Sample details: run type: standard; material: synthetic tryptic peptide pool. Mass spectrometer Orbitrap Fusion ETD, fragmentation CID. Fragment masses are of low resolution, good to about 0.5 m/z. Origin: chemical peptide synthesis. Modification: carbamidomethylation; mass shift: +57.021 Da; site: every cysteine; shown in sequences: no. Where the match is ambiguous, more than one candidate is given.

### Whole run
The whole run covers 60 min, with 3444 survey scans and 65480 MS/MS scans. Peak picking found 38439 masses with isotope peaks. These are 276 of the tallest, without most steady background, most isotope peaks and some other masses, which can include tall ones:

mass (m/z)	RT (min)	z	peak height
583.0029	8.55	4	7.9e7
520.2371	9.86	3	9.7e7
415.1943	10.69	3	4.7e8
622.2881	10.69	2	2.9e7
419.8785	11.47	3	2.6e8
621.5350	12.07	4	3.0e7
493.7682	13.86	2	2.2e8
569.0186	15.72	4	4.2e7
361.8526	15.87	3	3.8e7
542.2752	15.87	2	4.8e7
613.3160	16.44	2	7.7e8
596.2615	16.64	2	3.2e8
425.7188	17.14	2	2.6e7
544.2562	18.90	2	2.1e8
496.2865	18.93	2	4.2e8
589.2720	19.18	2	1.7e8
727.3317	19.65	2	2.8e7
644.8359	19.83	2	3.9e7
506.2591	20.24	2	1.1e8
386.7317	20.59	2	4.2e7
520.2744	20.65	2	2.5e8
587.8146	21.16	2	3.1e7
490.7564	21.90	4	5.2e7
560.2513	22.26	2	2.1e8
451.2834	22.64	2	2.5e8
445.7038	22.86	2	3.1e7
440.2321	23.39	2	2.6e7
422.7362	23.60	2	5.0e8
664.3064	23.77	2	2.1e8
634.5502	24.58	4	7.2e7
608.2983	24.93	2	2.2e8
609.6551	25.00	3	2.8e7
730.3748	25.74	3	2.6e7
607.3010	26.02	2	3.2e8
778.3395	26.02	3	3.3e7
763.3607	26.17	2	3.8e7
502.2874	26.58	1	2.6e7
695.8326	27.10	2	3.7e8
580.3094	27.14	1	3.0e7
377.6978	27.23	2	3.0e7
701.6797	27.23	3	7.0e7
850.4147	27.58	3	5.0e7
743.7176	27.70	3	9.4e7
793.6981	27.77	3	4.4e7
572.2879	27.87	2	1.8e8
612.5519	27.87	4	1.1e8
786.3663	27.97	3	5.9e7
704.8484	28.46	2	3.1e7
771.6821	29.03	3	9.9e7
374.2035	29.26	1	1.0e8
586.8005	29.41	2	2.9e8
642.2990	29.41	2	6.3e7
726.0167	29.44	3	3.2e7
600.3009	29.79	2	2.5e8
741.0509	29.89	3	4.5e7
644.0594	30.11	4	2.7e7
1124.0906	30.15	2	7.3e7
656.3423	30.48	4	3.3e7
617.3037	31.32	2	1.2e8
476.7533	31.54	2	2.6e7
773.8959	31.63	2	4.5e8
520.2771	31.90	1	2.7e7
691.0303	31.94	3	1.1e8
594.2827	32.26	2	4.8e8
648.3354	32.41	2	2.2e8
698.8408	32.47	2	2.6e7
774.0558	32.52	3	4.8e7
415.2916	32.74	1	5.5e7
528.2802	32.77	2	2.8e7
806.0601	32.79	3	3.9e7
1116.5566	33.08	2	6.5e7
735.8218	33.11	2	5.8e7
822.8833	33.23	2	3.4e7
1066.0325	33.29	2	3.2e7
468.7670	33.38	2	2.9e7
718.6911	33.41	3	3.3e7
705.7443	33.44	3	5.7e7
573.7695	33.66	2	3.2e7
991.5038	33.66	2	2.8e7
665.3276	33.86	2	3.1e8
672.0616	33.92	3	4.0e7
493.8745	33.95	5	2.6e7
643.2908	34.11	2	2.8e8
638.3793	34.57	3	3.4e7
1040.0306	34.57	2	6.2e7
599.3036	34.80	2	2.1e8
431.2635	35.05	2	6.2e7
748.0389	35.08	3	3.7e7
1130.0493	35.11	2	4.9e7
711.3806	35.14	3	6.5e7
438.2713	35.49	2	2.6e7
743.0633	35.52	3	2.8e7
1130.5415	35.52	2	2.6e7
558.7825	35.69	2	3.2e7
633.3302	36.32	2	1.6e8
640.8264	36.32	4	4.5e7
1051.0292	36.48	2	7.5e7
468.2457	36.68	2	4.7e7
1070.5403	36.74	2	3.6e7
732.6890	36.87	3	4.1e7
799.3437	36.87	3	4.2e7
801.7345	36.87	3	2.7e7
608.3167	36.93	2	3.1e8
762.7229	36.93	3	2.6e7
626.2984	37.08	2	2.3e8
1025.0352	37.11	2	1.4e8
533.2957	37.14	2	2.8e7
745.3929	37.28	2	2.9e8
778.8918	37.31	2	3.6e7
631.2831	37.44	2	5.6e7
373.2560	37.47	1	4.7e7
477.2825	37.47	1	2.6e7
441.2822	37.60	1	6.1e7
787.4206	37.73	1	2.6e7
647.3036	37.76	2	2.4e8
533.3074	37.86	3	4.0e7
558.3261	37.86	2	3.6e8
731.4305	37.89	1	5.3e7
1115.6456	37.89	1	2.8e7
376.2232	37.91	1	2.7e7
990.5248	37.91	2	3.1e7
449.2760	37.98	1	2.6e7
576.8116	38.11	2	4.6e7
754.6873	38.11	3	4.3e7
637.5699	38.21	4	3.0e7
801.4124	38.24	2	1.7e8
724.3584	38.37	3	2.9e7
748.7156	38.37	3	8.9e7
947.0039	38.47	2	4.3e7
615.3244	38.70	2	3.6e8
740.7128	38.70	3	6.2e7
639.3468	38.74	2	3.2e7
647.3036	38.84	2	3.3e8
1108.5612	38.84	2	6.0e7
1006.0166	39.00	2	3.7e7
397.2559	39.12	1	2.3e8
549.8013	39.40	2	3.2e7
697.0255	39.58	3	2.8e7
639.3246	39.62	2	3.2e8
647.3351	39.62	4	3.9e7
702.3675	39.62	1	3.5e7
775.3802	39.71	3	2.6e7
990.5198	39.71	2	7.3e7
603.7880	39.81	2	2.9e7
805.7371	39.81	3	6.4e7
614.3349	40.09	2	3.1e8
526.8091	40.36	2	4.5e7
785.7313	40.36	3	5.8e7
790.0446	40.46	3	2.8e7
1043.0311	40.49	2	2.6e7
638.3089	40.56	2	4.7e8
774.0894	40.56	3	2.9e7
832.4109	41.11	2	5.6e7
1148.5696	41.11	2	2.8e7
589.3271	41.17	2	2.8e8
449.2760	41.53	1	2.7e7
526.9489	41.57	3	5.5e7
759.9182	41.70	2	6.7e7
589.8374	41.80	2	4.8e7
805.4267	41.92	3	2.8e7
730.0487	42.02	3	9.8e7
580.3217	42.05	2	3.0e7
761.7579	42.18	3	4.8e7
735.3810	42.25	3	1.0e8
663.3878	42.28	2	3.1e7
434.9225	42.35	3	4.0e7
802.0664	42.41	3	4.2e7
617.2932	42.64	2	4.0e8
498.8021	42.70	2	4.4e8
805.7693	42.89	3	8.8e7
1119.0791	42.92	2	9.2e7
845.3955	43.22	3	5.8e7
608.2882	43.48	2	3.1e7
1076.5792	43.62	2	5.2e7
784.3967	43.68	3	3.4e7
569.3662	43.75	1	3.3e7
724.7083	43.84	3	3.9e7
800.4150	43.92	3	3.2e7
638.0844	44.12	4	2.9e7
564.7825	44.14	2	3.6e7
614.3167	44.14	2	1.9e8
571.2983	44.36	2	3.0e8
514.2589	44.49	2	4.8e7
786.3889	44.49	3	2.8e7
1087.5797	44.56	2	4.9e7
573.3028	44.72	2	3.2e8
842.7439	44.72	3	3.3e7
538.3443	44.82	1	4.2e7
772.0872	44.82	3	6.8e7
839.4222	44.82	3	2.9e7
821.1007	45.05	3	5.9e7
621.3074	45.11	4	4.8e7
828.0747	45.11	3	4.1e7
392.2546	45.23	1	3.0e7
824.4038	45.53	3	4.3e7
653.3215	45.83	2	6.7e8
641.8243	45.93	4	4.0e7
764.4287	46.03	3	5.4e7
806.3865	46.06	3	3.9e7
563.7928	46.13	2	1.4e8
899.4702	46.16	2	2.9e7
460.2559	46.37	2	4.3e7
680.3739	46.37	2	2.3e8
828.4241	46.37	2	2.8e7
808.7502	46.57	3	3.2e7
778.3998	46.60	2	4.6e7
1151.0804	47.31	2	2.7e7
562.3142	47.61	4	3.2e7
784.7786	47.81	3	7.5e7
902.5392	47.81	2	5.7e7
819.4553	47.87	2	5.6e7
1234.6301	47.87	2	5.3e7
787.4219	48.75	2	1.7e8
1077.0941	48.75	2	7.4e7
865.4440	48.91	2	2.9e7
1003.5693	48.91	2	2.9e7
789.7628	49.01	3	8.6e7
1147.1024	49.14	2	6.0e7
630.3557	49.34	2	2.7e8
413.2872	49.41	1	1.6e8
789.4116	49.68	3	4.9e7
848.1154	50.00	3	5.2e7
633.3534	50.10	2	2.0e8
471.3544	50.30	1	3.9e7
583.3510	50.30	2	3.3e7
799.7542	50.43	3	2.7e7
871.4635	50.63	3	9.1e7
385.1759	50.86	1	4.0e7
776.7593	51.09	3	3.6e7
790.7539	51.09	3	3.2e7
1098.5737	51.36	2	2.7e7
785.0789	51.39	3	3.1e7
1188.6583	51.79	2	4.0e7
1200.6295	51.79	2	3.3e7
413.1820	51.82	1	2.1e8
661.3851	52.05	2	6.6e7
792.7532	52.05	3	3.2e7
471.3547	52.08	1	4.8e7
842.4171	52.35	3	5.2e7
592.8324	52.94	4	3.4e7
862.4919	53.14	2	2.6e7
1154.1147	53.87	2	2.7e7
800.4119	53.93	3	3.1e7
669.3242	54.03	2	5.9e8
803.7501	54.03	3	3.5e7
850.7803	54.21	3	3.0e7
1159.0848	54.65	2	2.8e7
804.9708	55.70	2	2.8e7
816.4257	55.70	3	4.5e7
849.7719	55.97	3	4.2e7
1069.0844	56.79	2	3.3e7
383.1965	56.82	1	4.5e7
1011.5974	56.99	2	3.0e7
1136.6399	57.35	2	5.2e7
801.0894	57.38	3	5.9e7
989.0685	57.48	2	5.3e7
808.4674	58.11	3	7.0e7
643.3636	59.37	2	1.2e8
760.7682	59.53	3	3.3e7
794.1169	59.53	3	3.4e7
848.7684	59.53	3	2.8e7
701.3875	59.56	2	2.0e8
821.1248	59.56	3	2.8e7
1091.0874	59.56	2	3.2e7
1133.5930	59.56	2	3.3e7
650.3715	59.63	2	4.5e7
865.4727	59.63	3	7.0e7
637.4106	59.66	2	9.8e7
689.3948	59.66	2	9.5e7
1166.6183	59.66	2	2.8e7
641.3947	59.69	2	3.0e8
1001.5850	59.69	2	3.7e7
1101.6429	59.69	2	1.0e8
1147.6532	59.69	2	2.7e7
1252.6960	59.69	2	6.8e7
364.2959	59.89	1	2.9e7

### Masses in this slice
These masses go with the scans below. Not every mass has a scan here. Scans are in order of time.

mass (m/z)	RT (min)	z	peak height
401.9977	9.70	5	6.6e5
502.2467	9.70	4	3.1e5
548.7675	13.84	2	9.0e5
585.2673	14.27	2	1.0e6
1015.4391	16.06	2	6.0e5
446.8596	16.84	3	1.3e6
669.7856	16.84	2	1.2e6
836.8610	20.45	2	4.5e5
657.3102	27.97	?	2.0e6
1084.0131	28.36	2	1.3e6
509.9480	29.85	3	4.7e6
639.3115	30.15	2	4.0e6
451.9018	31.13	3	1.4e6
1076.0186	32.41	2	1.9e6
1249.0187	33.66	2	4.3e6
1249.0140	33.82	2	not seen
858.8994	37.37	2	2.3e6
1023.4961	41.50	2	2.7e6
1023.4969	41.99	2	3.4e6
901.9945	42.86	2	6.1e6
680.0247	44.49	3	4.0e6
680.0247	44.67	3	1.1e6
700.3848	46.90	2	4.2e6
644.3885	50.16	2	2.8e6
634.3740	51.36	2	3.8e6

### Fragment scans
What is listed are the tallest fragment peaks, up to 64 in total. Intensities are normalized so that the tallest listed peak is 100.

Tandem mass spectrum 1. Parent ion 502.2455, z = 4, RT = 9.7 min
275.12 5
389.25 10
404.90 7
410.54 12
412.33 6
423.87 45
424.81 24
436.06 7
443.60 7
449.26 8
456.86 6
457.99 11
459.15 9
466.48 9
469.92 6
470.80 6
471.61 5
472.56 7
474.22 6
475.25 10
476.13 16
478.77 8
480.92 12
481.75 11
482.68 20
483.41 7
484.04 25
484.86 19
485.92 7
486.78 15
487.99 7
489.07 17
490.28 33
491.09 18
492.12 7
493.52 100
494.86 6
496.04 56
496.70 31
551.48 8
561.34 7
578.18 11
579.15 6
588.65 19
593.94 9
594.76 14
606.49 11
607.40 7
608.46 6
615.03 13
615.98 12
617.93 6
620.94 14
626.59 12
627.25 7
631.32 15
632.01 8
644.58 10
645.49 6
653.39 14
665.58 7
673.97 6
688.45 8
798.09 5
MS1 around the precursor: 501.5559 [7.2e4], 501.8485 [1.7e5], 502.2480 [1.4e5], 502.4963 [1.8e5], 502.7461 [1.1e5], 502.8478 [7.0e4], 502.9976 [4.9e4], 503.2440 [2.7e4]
Leading candidate: PQEGLHDHLGQSTGHHQK
Match confidence: 99%
Peak identities: 490.28 = y9(2+), 457.99 = b8(2+), 389.25 = b7(2+), 551.48 = y15(3+)

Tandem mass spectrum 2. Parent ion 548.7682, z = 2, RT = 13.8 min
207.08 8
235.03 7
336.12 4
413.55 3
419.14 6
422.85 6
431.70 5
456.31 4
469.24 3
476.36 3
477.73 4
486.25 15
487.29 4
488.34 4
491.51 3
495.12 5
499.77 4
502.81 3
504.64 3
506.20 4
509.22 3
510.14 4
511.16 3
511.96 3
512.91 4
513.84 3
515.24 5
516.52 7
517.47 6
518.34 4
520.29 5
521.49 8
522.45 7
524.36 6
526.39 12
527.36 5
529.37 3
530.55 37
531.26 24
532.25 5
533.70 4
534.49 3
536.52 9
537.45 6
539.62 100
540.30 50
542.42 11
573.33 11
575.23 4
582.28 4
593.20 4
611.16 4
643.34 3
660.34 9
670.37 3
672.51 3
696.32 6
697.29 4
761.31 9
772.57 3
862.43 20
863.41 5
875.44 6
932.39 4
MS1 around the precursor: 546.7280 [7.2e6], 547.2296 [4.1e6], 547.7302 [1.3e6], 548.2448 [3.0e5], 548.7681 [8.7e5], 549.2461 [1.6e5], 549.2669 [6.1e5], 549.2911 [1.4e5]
Leading candidate: SFTTSSPQNK
Match confidence: 99%
Peak identities: 539.62 = prec-H2O(2+), 862.43 = y8, 486.25 = y4, 573.33 = y5, 660.34 = y6, 761.31 = y7, 207.08 = a2, 235.03 = b2, 419.14 = b4-H2O, 524.36 = b5, 863.41 = y8 isotope, 932.39 = b9-H2O, 506.20 = b5-H2O, 593.20 = b6-H2O, 336.12 = b3, 487.29 = y4 isotope, 469.24 = y4-NH3, 643.34 = y6-NH3

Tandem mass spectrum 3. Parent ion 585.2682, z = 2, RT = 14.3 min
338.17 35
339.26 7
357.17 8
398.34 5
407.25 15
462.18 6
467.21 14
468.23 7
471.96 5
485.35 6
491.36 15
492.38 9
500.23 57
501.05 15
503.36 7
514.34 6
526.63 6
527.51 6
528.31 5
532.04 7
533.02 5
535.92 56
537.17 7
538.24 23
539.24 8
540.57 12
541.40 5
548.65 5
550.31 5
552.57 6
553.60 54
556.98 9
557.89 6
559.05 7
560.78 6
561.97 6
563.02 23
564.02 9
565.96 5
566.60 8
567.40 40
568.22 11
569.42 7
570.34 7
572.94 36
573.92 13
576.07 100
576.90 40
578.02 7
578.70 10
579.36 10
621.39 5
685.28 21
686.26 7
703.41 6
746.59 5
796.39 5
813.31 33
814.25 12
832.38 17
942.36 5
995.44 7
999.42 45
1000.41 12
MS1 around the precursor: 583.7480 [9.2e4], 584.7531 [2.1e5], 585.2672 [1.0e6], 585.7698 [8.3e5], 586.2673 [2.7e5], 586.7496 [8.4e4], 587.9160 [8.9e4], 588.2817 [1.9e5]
Leading candidate: VAGEQM[Oxidation]AEYR
Match confidence: 99%
Peak identities: 576.07 = prec-H2O(2+), 500.23 = y8(2+), 535.92 = y9(2+), 999.42 = y8, 338.17 = y2, 813.31 = y6, 538.24 = y4, 685.28 = y5, 832.38 = b8, 407.25 = y6(2+), 491.36 = y8-H2O(2+), 467.21 = y3, 814.25 = y6 isotope, 1000.41 = y8 isotope, 539.24 = y4 isotope, 357.17 = b4, 995.44 = b9, 485.35 = b5, 703.41 = b7, 942.36 = y7, 796.39 = y6-NH3

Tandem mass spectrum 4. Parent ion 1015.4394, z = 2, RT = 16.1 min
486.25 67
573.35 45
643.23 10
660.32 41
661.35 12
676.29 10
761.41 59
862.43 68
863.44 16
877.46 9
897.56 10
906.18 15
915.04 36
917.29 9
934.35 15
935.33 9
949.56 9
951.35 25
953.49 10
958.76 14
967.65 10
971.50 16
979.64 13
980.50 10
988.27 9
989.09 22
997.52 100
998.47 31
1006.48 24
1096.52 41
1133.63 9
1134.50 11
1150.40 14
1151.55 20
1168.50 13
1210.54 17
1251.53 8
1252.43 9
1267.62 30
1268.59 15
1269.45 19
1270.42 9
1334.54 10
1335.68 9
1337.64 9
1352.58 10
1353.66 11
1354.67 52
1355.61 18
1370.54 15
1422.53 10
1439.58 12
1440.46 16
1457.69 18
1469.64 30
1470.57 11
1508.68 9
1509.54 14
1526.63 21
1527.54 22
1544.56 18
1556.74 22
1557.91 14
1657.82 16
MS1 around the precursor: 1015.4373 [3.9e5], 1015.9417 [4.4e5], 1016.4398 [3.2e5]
Against scan 2, the neutral mass is about 933.34 Da heavier. The peaks in common include scan 2's y4, y5, y6, y7 and y8. Moved by the same mass: that scan's b2 to 1168.50 (b12 here), b3 to 1269.45 (b13 here), b5 to 1457.69 (b15 here).
Leading candidate: NSGNTSDSGNSFTTSSPQNK
Match confidence: 99%
Peak identities: 862.43 = y8, 486.25 = y4, 761.41 = y7, 1354.67 = y13, 573.35 = y5, 1096.52 = y10, 660.32 = y6, 915.04 = y18(2+), 1469.64 = y14, 1267.62 = y12, 1006.48 = prec-H2O(2+), 1556.74 = y15, 1526.63 = b16-H2O, 1269.45 = b13, 1355.61 = y13 isotope, 1544.56 = b16, 1457.69 = b15, 1210.54 = y11, 1440.46 = b15-NH3, 863.44 = y8 isotope, 1657.82 = y16, 1370.54 = b14, 934.35 = b10, 1268.59 = y12 isotope, 1150.40 = b12-H2O, 1557.91 = y15 isotope, 1168.50 = b12, 1439.58 = b15-H2O, 661.35 = y6 isotope, 1470.57 = y14 isotope, 676.29 = b7, 1352.58 = b14-H2O, 917.29 = b10-NH3, 1252.43 = b13-NH3, 1270.42 = b13 isotope, 1337.64 = y13-NH3, 935.33 = b10 isotope, 1251.53 = b13-H2O

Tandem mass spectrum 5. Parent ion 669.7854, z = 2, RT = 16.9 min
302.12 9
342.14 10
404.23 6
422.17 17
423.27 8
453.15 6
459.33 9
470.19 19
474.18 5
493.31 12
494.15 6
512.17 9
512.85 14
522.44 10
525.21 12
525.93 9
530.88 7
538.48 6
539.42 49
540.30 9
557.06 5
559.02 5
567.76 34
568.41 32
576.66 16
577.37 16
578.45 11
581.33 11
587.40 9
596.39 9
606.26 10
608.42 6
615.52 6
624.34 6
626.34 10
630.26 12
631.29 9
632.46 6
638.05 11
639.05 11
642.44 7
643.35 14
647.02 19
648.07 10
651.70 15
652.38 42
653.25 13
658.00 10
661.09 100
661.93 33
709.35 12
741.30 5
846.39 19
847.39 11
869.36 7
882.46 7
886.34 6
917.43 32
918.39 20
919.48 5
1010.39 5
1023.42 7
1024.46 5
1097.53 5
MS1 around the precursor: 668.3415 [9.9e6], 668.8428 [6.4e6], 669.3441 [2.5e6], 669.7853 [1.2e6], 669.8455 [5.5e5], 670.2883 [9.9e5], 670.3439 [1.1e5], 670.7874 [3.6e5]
Leading candidate: SVEHQQHACGW
Match confidence: 99%
Peak identities: 661.09 = prec-H2O(2+), 539.42 = b9(2+), 567.76 = b10(2+) or y9-H2O(2+), 917.43 = b8, 918.39 = b8 isotope, 846.39 = b7, 422.17 = y3, 576.66 = y9(2+), 493.31 = y4, 630.26 = y5, 709.35 = b6, 581.33 = b5, 847.39 = b7 isotope, 626.34 = y10(2+), 459.33 = b8(2+), 512.17 = y8(2+), 1023.42 = y8, 869.36 = y7-NH3, 453.15 = b4, 404.23 = y3-H2O, 886.34 = y7, 741.30 = y6-NH3, 1024.46 = y8 isotope

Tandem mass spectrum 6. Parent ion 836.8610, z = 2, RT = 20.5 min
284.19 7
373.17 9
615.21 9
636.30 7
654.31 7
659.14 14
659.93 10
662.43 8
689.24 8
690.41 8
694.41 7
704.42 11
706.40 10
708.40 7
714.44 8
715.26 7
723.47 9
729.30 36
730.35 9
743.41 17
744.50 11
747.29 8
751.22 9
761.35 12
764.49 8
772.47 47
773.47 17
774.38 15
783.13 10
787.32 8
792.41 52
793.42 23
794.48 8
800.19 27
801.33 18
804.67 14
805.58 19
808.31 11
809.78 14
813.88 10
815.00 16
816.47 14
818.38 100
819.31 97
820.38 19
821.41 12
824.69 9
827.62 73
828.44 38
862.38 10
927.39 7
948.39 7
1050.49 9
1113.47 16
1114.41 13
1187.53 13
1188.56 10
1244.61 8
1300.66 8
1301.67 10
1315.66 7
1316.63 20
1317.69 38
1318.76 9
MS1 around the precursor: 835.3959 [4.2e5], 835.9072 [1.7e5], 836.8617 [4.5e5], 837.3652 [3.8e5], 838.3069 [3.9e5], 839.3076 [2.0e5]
Leading candidate: WGQGGPCNSPGSDTPR
Match confidence: 99%
Peak identities: 827.62 = prec-H2O(2+), 729.30 = y7, 743.41 = b7, 816.47 = y8, 1187.53 = y11, 1301.67 = y13, 1188.56 = y11 isotope, 373.17 = y3, 730.35 = y7 isotope, 1244.61 = y12, 1300.66 = b13, 927.39 = b9-NH3

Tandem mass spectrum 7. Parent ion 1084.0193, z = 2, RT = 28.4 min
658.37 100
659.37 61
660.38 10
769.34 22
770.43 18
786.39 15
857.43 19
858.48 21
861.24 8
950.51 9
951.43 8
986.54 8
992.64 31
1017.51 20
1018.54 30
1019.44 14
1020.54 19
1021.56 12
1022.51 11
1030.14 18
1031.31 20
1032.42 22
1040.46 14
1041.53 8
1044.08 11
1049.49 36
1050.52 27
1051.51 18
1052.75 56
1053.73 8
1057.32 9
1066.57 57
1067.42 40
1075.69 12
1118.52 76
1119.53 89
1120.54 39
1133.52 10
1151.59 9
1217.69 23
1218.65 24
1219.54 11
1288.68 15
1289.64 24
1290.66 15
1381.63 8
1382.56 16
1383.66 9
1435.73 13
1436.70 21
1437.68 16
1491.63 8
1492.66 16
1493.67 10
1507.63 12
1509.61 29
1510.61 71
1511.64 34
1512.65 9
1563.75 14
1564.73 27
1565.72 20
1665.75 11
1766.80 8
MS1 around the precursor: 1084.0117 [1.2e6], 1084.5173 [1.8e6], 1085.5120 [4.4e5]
Leading candidate: LAGCTTGAM[Oxidation]AVTCAQPTDVVK
Match confidence: 90%
Peak identities: 658.37 = y6, 1118.52 = y10, 1049.49 = b11, 1509.61 = b15, 1050.52 = b11 isotope, 1217.69 = y11, 1017.51 = y9, 857.43 = y8, 1492.66 = b15-NH3, 1288.68 = y12, 786.39 = y7, 1563.75 = y15, 1435.73 = y13, 1493.67 = b15-NH3 isotope, 950.51 = b10, 1491.63 = b15-H2O, 861.24 = b9-H2O, 1381.63 = b14

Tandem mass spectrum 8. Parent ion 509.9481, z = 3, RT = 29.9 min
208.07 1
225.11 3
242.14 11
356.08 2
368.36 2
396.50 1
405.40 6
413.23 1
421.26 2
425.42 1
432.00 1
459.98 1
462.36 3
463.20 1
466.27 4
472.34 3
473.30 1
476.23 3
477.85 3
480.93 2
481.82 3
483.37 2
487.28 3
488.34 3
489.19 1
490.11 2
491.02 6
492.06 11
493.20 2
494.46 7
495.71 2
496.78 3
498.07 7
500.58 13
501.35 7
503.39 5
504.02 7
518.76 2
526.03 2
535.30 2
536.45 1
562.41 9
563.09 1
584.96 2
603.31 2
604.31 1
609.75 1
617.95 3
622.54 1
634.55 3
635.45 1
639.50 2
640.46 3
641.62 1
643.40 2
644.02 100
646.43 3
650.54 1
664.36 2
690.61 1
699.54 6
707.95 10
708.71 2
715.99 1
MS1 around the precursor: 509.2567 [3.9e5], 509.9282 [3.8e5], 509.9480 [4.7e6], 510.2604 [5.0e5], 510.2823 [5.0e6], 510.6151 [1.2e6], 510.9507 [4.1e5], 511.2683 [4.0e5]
Leading candidate: IQYSLLGQAKQAAH
Match confidence: 90%
Peak identities: 644.02 = y12(2+), 242.14 = b2, 492.06 = b4, 707.95 = y13(2+), 562.41 = y11(2+), 225.11 = b2-NH3, 462.36 = y9(2+), 493.20 = b4 isotope

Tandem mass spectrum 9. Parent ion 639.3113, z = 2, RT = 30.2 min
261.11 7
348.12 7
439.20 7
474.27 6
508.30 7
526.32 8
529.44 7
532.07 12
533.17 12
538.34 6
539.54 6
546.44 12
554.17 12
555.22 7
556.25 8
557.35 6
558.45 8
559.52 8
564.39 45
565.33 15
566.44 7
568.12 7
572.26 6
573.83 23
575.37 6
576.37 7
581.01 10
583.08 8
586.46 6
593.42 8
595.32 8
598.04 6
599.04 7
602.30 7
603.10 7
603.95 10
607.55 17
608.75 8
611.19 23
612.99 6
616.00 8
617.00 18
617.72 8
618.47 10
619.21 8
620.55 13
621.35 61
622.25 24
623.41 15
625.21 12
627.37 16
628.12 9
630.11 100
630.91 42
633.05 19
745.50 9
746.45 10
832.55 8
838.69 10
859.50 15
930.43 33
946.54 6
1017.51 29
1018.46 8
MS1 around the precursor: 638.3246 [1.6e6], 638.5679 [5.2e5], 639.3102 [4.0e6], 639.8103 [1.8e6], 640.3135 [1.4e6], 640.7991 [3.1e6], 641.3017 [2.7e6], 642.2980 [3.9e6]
Leading candidate: MEANSGRLASEL
Match confidence: 99%
Peak identities: 630.11 = prec-H2O(2+), 930.43 = b9, 1017.51 = y10 or b10, 573.83 = y11(2+) or b11(2+), 859.50 = b8, 533.17 = b5, 532.07 = y5, 746.45 = b7, 745.50 = y7, 832.55 = y8, 348.12 = y3, 572.26 = b6-H2O, 946.54 = y9

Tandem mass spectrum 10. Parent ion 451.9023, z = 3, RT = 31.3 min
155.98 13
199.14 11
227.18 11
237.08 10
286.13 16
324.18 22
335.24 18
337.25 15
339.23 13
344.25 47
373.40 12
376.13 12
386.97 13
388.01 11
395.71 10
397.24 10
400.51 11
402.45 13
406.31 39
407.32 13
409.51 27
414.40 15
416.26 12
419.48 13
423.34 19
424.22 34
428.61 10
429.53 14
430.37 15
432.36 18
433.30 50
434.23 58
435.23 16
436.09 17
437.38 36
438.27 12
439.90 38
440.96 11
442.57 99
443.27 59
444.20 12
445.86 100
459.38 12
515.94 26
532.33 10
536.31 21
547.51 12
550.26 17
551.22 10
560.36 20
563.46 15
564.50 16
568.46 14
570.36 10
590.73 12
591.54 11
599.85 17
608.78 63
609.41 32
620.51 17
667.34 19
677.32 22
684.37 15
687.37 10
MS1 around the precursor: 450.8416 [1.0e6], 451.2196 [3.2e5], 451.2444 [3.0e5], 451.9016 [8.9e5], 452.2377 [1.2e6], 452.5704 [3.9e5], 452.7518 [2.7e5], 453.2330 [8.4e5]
Leading candidate: HPMALHMVLPAH
Match confidence: 99%
Peak identities: 445.86 = prec-H2O(3+), 608.78 = y11(2+), 344.25 = b6(2+), 406.31 = y11(3+), 437.38 = y4, 515.94 = b9(2+), 324.18 = y3, 536.31 = y5, 560.36 = y10(2+), 667.34 = y6, 550.26 = b5, 599.85 = b11(2+), 564.50 = b10(2+), 155.98 = y1, 459.38 = y8(2+) or b8(2+), 438.27 = y4 isotope, 227.18 = y2, 687.37 = b6

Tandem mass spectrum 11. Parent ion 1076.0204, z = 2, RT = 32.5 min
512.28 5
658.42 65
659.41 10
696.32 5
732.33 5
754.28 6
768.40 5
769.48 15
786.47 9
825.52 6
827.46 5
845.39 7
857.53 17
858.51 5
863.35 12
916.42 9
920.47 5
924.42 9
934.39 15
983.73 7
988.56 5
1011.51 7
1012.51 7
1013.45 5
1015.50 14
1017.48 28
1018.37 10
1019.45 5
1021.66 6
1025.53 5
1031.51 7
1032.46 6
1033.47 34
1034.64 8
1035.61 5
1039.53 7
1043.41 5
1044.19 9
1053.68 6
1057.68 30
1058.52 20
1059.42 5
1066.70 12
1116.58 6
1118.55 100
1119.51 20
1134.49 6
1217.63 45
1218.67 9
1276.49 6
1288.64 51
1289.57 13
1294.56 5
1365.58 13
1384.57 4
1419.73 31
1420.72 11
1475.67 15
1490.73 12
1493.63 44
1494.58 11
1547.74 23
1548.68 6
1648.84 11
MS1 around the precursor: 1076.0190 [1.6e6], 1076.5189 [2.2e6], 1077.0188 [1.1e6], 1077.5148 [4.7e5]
Relative to scan 7, this peptide measures about 16.00 Da lighter. The peaks in common include scan 7's y6, y7, y8, y9, y10, y11 and y12. Moved by the same mass: that scan's b10 to 934.39, b11 to 1033.47, b14 to 1365.58, b15 to 1493.63, y13 to 1419.73.
Leading candidate: LAGCTTGAMAVTCAQPTDVVK
Match confidence: 99%
Peak identities: 1118.55 = y10, 658.42 = y6, 1288.64 = y12, 1217.63 = y11, 1493.63 = b15, 1033.47 = b11, 1419.73 = y13, 1017.48 = y9, 1547.74 = y15, 1119.51 = y10 isotope, 857.53 = y8, 934.39 = b10, 769.48 = y7-NH3, 1475.67 = b15-H2O, 1015.50 = b11-H2O, 1365.58 = b14, 1289.57 = y12 isotope, 1490.73 = y14, 863.35 = b9, 1648.84 = y16, 1420.72 = y13 isotope, 1494.58 = b15 isotope, 659.41 = y6 isotope, 1018.37 = y9 isotope, 916.42 = b10-H2O, 1218.67 = y11 isotope, 786.47 = y7, 1034.64 = b11 isotope, 845.39 = b9-H2O, 1276.49 = b13-H2O, 1134.49 = b12, 1116.58 = b12-H2O, 1548.68 = y15 isotope, 732.33 = b8, 768.40 = y7-H2O, 1294.56 = b13, 858.51 = y8 isotope

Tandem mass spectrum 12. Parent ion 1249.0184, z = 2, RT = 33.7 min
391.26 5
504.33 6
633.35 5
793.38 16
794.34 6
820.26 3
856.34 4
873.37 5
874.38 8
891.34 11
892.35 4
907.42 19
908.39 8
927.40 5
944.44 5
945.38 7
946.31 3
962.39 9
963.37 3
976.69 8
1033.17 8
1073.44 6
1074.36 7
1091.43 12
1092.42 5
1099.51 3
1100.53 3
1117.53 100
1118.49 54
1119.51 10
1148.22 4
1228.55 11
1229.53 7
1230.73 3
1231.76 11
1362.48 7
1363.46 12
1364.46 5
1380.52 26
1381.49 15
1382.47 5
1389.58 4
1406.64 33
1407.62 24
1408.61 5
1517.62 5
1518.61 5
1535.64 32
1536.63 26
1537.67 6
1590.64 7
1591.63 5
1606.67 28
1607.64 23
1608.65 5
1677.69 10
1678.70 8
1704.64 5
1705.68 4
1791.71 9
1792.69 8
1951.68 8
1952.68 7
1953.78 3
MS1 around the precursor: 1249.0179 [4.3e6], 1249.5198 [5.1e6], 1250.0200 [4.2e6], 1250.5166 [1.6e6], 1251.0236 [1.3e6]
Leading candidate: SDTEICNAAECEPLNCELSER
Match confidence: 99%
Peak identities: 1117.53 = y9, 1118.49 = y9 isotope, 1406.64 = y11, 1535.64 = y12, 1606.67 = y13, 1380.52 = b12, 1536.63 = y12 isotope, 1407.62 = y11 isotope, 1607.64 = y13 isotope, 907.42 = y7, 793.38 = y6, 1381.49 = b12 isotope, 1363.46 = b12-NH3, 1091.43 = b10, 1228.55 = y10-H2O, 891.34 = b8, 1677.69 = y14, 962.39 = b9, 1791.71 = y15, 908.39 = y7 isotope, 1678.70 = y14 isotope, 1033.17 = y17(2+), 874.38 = b8-NH3, 1951.68 = y16, 1792.69 = y15 isotope, 1952.68 = y16 isotope, 1074.36 = b10-NH3, 945.38 = b9-NH3, 1590.64 = b14, 1362.48 = b12-H2O, 504.33 = y4, 794.34 = y6 isotope, 1073.44 = b10-H2O, 944.44 = b9-H2O, 1704.64 = b15, 873.37 = b8-H2O, 1591.63 = b14 isotope, 633.35 = y5, 1092.42 = b10 isotope, 391.26 = y3, 1517.62 = y12-H2O, 1364.46 = b12-NH3 isotope, 1389.58 = y11-NH3, 1148.22 = y19(2+), 892.35 = b8 isotope, 1705.68 = b15 isotope, 1100.53 = y9-NH3, 963.37 = b9 isotope, 946.31 = b9-NH3 isotope, 1099.51 = y9-H2O, 820.26 = b7

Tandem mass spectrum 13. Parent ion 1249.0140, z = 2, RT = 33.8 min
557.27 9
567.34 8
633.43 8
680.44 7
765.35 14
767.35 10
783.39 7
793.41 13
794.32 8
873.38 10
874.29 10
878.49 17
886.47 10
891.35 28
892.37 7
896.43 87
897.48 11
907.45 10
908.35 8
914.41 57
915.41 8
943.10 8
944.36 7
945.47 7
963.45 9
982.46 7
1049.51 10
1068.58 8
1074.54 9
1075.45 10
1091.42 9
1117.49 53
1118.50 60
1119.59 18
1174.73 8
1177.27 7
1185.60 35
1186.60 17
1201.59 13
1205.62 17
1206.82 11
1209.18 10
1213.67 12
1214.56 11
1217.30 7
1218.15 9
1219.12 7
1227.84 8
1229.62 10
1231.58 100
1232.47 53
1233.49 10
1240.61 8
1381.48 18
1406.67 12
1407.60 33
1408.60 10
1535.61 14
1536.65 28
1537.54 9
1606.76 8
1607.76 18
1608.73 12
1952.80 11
The same precursor as scan 12 and at about the same time. The peaks in common include scan 12's b10, y5, y6, y7, y9, y11, y12 and y13.
Leading candidate: SDTEICNAAECEPLNCELSER
Match confidence: 90%
Peak identities: 896.43 = y15(2+), 1117.49 = y9, 891.35 = b8, 1205.62 = y20(2+), 1535.61 = y12, 793.41 = y6, 1406.67 = y11, 873.38 = b8-H2O, 907.45 = y7, 1229.62 = y10-NH3, 1091.42 = b10, 794.32 = y6 isotope, 1606.76 = y13, 633.43 = y5, 908.35 = y7 isotope, 945.47 = b9-NH3, 892.37 = b8 isotope, 944.36 = b9-H2O

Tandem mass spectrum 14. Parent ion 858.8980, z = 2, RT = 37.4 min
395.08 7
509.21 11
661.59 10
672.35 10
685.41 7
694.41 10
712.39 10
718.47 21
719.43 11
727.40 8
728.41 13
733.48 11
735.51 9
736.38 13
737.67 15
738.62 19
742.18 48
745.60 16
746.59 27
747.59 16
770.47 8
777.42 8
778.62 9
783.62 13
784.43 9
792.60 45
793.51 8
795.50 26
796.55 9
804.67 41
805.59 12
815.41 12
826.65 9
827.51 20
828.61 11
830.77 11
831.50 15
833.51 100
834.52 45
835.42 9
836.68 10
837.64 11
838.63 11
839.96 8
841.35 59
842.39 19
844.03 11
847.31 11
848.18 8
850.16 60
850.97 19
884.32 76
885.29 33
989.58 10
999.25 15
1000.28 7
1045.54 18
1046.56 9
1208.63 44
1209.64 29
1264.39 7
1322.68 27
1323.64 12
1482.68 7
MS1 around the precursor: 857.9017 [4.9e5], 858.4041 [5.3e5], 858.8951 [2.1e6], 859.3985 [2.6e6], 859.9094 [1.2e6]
Leading candidate: LLLLHGADPDYNCTD
Match confidence: 99%
Peak identities: 833.51 = b8, 884.32 = y7, 850.16 = prec-H2O(2+), 742.18 = b13(2+), 792.60 = b14(2+), 834.52 = b8 isotope, 1208.63 = b11, 885.29 = y7 isotope, 1209.64 = b11 isotope, 1322.68 = b12, 718.47 = b7, 1045.54 = b10, 999.25 = y8, 1323.64 = b12 isotope, 815.41 = b8-H2O, 719.43 = b7 isotope, 509.21 = y4, 672.35 = y5, 1046.56 = b10 isotope, 1000.28 = y8 isotope, 1482.68 = b13, 395.08 = y3, 1264.39 = y11

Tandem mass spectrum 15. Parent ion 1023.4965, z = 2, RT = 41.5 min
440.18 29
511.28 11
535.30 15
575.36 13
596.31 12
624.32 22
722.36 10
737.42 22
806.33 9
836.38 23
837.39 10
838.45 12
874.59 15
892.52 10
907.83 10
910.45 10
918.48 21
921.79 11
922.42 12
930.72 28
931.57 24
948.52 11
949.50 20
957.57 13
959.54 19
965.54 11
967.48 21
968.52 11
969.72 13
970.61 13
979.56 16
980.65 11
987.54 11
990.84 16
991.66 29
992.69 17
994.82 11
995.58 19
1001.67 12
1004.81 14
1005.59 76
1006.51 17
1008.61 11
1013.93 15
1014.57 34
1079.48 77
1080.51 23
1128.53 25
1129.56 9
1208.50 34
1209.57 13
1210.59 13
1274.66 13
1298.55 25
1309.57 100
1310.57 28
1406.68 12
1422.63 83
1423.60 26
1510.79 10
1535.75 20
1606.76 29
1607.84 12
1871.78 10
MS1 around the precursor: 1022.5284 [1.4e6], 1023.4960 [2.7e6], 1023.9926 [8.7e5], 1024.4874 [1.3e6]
Leading candidate: PGGLDAIITEGGENFSQGQR
Match confidence: 99%
Peak identities: 1309.57 = y12, 1422.63 = y13, 1079.48 = y10, 1208.50 = y11, 1014.57 = prec-H2O(2+), 440.18 = b5, 1606.76 = y15, 1310.57 = y12 isotope, 1423.60 = y13 isotope, 836.38 = y7, 1080.51 = y10 isotope, 624.32 = b7, 737.42 = b8, 967.48 = b10, 949.50 = b10-H2O, 1535.75 = y14, 575.36 = y5, 1209.57 = y11 isotope, 838.45 = b9, 1607.84 = y15 isotope, 596.31 = a7, 965.54 = y8, 511.28 = b6, 968.52 = b10 isotope, 837.39 = y7 isotope, 1871.78 = b19, 722.36 = y6

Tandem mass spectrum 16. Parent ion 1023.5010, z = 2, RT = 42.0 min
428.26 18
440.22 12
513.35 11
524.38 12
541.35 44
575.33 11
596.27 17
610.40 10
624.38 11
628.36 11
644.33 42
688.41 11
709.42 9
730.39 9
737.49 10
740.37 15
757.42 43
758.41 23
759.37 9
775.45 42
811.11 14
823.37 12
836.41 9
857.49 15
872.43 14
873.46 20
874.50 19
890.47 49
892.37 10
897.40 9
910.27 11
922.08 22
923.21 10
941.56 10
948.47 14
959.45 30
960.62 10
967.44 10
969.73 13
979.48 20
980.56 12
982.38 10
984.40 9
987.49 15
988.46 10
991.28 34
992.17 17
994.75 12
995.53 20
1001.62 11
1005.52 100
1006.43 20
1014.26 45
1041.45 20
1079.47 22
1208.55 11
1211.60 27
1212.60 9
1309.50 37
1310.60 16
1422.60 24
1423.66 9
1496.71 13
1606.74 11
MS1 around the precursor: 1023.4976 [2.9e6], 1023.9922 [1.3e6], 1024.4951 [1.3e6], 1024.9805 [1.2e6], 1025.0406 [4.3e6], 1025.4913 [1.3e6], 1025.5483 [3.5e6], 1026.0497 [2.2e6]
The same precursor as scan 15. Shared peaks include scan 15's b10, y5, y7, y10, y11, y12, y13 and y15.
Leading candidate: PGGLDAIITEGGENFSQGQR
Match confidence: 90%
Peak identities: 1014.26 = prec-H2O(2+), 1309.50 = y12, 1422.60 = y13, 1079.47 = y10, 596.27 = a7, 1310.60 = y12 isotope, 948.47 = y8-NH3, 440.22 = b5, 624.38 = b7, 575.33 = y5, 1606.74 = y15, 1208.55 = y11, 737.49 = b8, 967.44 = b10, 1423.66 = y13 isotope, 836.41 = y7, 709.42 = a8

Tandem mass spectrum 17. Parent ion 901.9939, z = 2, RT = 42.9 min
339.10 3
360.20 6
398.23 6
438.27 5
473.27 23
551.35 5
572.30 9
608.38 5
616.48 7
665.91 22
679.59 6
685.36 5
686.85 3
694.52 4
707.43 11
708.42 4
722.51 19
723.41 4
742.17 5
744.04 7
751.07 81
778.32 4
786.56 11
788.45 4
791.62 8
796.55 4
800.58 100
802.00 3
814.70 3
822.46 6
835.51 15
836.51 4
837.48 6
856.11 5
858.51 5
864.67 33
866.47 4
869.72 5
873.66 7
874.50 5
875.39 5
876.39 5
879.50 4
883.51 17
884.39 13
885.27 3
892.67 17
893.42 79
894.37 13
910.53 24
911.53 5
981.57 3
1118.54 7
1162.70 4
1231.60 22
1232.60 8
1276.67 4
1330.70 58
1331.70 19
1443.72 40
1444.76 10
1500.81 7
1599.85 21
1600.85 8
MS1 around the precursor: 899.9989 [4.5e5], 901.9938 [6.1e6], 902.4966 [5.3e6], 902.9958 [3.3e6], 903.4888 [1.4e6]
Leading candidate: DGQIISHAAPQLVLGVQG
Match confidence: 99%
Peak identities: 800.58 = b16(2+), 751.07 = b15(2+), 1330.70 = b13, 1443.72 = b14, 864.67 = b17(2+), 910.53 = y9, 473.27 = y5, 1231.60 = b12, 665.91 = b13(2+), 1599.85 = b16, 1331.70 = b13 isotope, 722.51 = b14(2+), 835.51 = y17-H2O(2+), 1444.76 = b14 isotope, 572.30 = y6, 1600.85 = b16 isotope, 1232.60 = b12 isotope, 1118.54 = b11, 1500.81 = b15, 822.46 = b8, 360.20 = y4, 911.53 = y9 isotope, 685.36 = y7, 1276.67 = y13, 981.57 = y10

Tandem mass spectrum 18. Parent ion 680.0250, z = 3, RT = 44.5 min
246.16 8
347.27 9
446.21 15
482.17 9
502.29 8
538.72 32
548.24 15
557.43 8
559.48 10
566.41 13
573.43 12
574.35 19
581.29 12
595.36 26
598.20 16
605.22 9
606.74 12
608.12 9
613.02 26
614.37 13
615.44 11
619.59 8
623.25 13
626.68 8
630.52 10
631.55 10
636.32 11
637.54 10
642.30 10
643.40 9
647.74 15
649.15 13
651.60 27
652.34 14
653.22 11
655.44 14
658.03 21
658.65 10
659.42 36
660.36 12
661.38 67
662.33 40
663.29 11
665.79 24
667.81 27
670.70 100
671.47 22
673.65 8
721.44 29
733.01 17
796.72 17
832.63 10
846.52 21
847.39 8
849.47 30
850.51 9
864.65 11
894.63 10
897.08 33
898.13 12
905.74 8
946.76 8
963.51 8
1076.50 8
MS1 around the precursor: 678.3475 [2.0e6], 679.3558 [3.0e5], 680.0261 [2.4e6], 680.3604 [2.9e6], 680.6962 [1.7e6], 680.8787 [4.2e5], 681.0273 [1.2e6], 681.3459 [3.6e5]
Leading candidate: PLDHEELELLQFQVTAR
Match confidence: 99%
Peak identities: 659.42 = y11(2+) or b11(2+), 897.08 = b15(2+), 538.72 = b9(2+) or y9(2+), 849.47 = y7, 721.44 = y6, 595.36 = b10(2+), 846.52 = b14(2+), 574.35 = y5, 733.01 = b12(2+), 446.21 = y4, 850.51 = y7 isotope, 482.17 = b8(2+) or y8(2+), 347.27 = y3, 1076.50 = b9, 246.16 = y2, 557.43 = y5-NH3, 905.74 = y15-H2O(2+), 963.51 = b8

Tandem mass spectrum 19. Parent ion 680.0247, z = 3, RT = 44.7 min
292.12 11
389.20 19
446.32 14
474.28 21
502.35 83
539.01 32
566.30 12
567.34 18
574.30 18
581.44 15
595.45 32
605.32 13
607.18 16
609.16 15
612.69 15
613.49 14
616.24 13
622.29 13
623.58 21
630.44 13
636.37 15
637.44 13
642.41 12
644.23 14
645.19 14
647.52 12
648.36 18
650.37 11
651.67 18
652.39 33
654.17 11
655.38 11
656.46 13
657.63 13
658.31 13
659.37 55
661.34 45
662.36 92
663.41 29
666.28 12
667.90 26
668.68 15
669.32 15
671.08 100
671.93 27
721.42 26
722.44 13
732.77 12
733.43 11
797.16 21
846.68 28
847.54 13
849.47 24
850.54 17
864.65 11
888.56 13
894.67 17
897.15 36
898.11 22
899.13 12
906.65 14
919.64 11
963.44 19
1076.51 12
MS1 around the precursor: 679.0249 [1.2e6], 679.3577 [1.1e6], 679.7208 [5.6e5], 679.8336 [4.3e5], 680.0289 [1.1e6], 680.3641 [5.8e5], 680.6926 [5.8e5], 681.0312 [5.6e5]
The same precursor as scan 18 and at about the same time. The peaks in common include scan 18's b9, b10(2+), b14(2+), b15(2+), y4, y5, y6 and y7.
Leading candidate: PLDHEELELLQFQVTAR
Match confidence: 99%
Peak identities: 659.37 = y11(2+) or b11(2+), 897.15 = b15(2+), 595.45 = b10(2+), 539.01 = b9(2+), 846.68 = b14(2+), 721.42 = y6, 849.47 = y7, 797.16 = b13(2+), 963.44 = b8, 574.30 = y5, 446.32 = y4, 722.44 = y6 isotope, 1076.51 = b9, 650.37 = b11-H2O(2+) or y11-H2O(2+)

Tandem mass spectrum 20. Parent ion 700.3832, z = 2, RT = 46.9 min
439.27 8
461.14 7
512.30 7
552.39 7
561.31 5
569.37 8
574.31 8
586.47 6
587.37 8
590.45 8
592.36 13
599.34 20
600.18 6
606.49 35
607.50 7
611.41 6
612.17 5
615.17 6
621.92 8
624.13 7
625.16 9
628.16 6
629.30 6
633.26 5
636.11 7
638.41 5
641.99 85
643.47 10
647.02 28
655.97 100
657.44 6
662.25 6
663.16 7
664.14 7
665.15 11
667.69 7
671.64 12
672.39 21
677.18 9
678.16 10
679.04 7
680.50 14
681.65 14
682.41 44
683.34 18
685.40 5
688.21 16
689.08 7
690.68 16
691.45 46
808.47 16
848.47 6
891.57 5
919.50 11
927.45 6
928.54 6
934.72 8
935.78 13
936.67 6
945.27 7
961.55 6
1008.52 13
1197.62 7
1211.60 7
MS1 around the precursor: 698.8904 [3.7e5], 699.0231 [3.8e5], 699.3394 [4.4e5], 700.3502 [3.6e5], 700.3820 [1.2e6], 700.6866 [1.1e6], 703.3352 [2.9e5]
Leading candidate: YDISIQQLHLVA
Match confidence: 99%
Peak identities: 655.97 = b11(2+), 691.45 = prec-H2O(2+), 606.49 = b10(2+), 808.47 = y7, 680.50 = y6, 1008.52 = y9, 592.36 = b5, 439.27 = y4, 574.31 = b5-H2O, 1211.60 = b10, 552.39 = y5, 961.55 = b8, 848.47 = b7, 561.31 = y10(2+)

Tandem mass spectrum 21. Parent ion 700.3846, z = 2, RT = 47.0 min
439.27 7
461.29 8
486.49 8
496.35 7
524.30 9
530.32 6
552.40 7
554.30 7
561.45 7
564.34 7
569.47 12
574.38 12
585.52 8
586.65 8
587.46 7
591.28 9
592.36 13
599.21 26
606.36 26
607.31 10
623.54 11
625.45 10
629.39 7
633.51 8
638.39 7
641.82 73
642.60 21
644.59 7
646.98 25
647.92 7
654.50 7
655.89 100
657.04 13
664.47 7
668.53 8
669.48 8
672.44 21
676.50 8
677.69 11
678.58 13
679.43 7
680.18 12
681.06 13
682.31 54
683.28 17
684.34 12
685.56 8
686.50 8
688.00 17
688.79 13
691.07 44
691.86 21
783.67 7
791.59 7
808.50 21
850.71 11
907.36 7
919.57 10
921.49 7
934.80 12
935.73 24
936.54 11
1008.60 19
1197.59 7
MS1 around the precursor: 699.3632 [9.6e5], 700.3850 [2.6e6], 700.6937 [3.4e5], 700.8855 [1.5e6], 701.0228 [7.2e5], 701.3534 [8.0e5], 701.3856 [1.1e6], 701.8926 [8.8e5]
The same precursor as scan 20 and at about the same time. The peaks in common include that scan's b5, b11(2+), y4, y5, y7, y9 and y10(2+).
Leading candidate: YDISIQQLHLVA
Match confidence: 99%
Peak identities: 655.89 = b11(2+), 691.07 = prec-H2O(2+), 808.50 = y7, 1008.60 = y9, 592.36 = b5, 574.38 = b5-H2O, 921.49 = y8, 561.45 = y10(2+), 552.40 = y5, 791.59 = y7-NH3, 564.34 = a5, 439.27 = y4

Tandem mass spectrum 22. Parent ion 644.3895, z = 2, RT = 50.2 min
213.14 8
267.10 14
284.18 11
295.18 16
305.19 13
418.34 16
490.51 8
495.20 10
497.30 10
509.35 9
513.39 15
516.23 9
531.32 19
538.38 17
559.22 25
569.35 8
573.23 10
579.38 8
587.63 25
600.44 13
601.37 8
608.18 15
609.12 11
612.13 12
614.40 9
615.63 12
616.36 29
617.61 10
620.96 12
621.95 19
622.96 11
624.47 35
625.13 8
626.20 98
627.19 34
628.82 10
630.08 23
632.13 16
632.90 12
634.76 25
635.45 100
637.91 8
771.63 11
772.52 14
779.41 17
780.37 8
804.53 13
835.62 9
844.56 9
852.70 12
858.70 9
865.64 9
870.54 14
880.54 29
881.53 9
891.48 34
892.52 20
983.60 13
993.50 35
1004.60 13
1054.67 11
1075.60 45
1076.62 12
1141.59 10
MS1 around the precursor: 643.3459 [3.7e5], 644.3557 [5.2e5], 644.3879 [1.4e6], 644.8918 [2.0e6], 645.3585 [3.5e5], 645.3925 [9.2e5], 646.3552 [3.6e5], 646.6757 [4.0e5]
Leading candidate: LVALSCLLLASK
Match confidence: 99%
Peak identities: 635.45 = prec-H2O(2+), 1075.60 = y10, 891.48 = y8, 616.36 = a6, 892.52 = y8 isotope, 531.32 = y5, 538.38 = y10(2+), 418.34 = y4, 870.54 = b8, 305.19 = y3, 804.53 = y7, 1004.60 = y9, 983.60 = b9, 1076.62 = y10 isotope, 1054.67 = b10, 284.18 = b3, 1141.59 = b11, 213.14 = b2

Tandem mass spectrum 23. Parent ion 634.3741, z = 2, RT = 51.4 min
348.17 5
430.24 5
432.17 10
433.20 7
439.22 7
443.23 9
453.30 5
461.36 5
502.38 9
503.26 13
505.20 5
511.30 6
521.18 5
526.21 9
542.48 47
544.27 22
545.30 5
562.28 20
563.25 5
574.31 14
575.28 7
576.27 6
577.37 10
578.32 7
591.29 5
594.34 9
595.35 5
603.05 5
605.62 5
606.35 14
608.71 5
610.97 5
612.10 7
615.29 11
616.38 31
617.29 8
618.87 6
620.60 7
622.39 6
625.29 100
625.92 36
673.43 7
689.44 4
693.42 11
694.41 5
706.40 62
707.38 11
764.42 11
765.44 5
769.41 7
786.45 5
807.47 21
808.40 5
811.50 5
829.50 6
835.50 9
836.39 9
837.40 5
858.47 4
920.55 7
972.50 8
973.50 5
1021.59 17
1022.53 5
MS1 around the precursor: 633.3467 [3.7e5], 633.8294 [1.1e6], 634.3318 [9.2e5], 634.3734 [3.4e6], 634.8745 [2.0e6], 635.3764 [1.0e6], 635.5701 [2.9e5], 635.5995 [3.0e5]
Leading candidate: VFTLTPGLAVHL
Match confidence: 90%
Peak identities: 625.29 = prec-H2O(2+), 706.40 = y7, 544.27 = b5-H2O, 807.47 = y8, 562.28 = b5, 1021.59 = y10, 707.38 = y7 isotope, 502.38 = y10-H2O(2+), 443.23 = b4-H2O, 439.22 = y4, 920.55 = y9, 829.50 = b8, 1022.53 = y10 isotope, 808.40 = y8 isotope, 563.25 = b5 isotope, 348.17 = b3, 545.30 = b5-H2O isotope, 461.36 = b4, 811.50 = b8-H2O

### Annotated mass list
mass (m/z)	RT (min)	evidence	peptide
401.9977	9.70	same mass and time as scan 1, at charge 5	PQEGLHDHLGQSTGHHQK
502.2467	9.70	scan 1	PQEGLHDHLGQSTGHHQK
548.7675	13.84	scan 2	SFTTSSPQNK
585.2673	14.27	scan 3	VAGEQM[Oxidation]AEYR
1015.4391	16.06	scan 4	NSGNTSDSGNSFTTSSPQNK
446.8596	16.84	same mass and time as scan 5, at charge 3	SVEHQQHACGW
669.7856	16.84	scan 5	SVEHQQHACGW
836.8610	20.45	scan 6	WGQGGPCNSPGSDTPR
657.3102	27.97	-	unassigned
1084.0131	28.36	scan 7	LAGCTTGAM[Oxidation]AVTCAQPTDVVK
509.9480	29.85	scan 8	IQYSLLGQAKQAAH
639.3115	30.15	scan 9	MEANSGRLASEL
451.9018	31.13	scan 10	HPMALHMVLPAH
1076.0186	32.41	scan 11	LAGCTTGAMAVTCAQPTDVVK
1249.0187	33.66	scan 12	SDTEICNAAECEPLNCELSER
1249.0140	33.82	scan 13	SDTEICNAAECEPLNCELSER
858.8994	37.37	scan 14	LLLLHGADPDYNCTD
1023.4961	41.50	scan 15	PGGLDAIITEGGENFSQGQR
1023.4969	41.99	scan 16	PGGLDAIITEGGENFSQGQR
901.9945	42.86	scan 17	DGQIISHAAPQLVLGVQG
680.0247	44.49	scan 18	PLDHEELELLQFQVTAR
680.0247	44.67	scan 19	PLDHEELELLQFQVTAR
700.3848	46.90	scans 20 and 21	YDISIQQLHLVA
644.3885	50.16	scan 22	LVALSCLLLASK
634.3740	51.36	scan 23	VFTLTPGLAVHL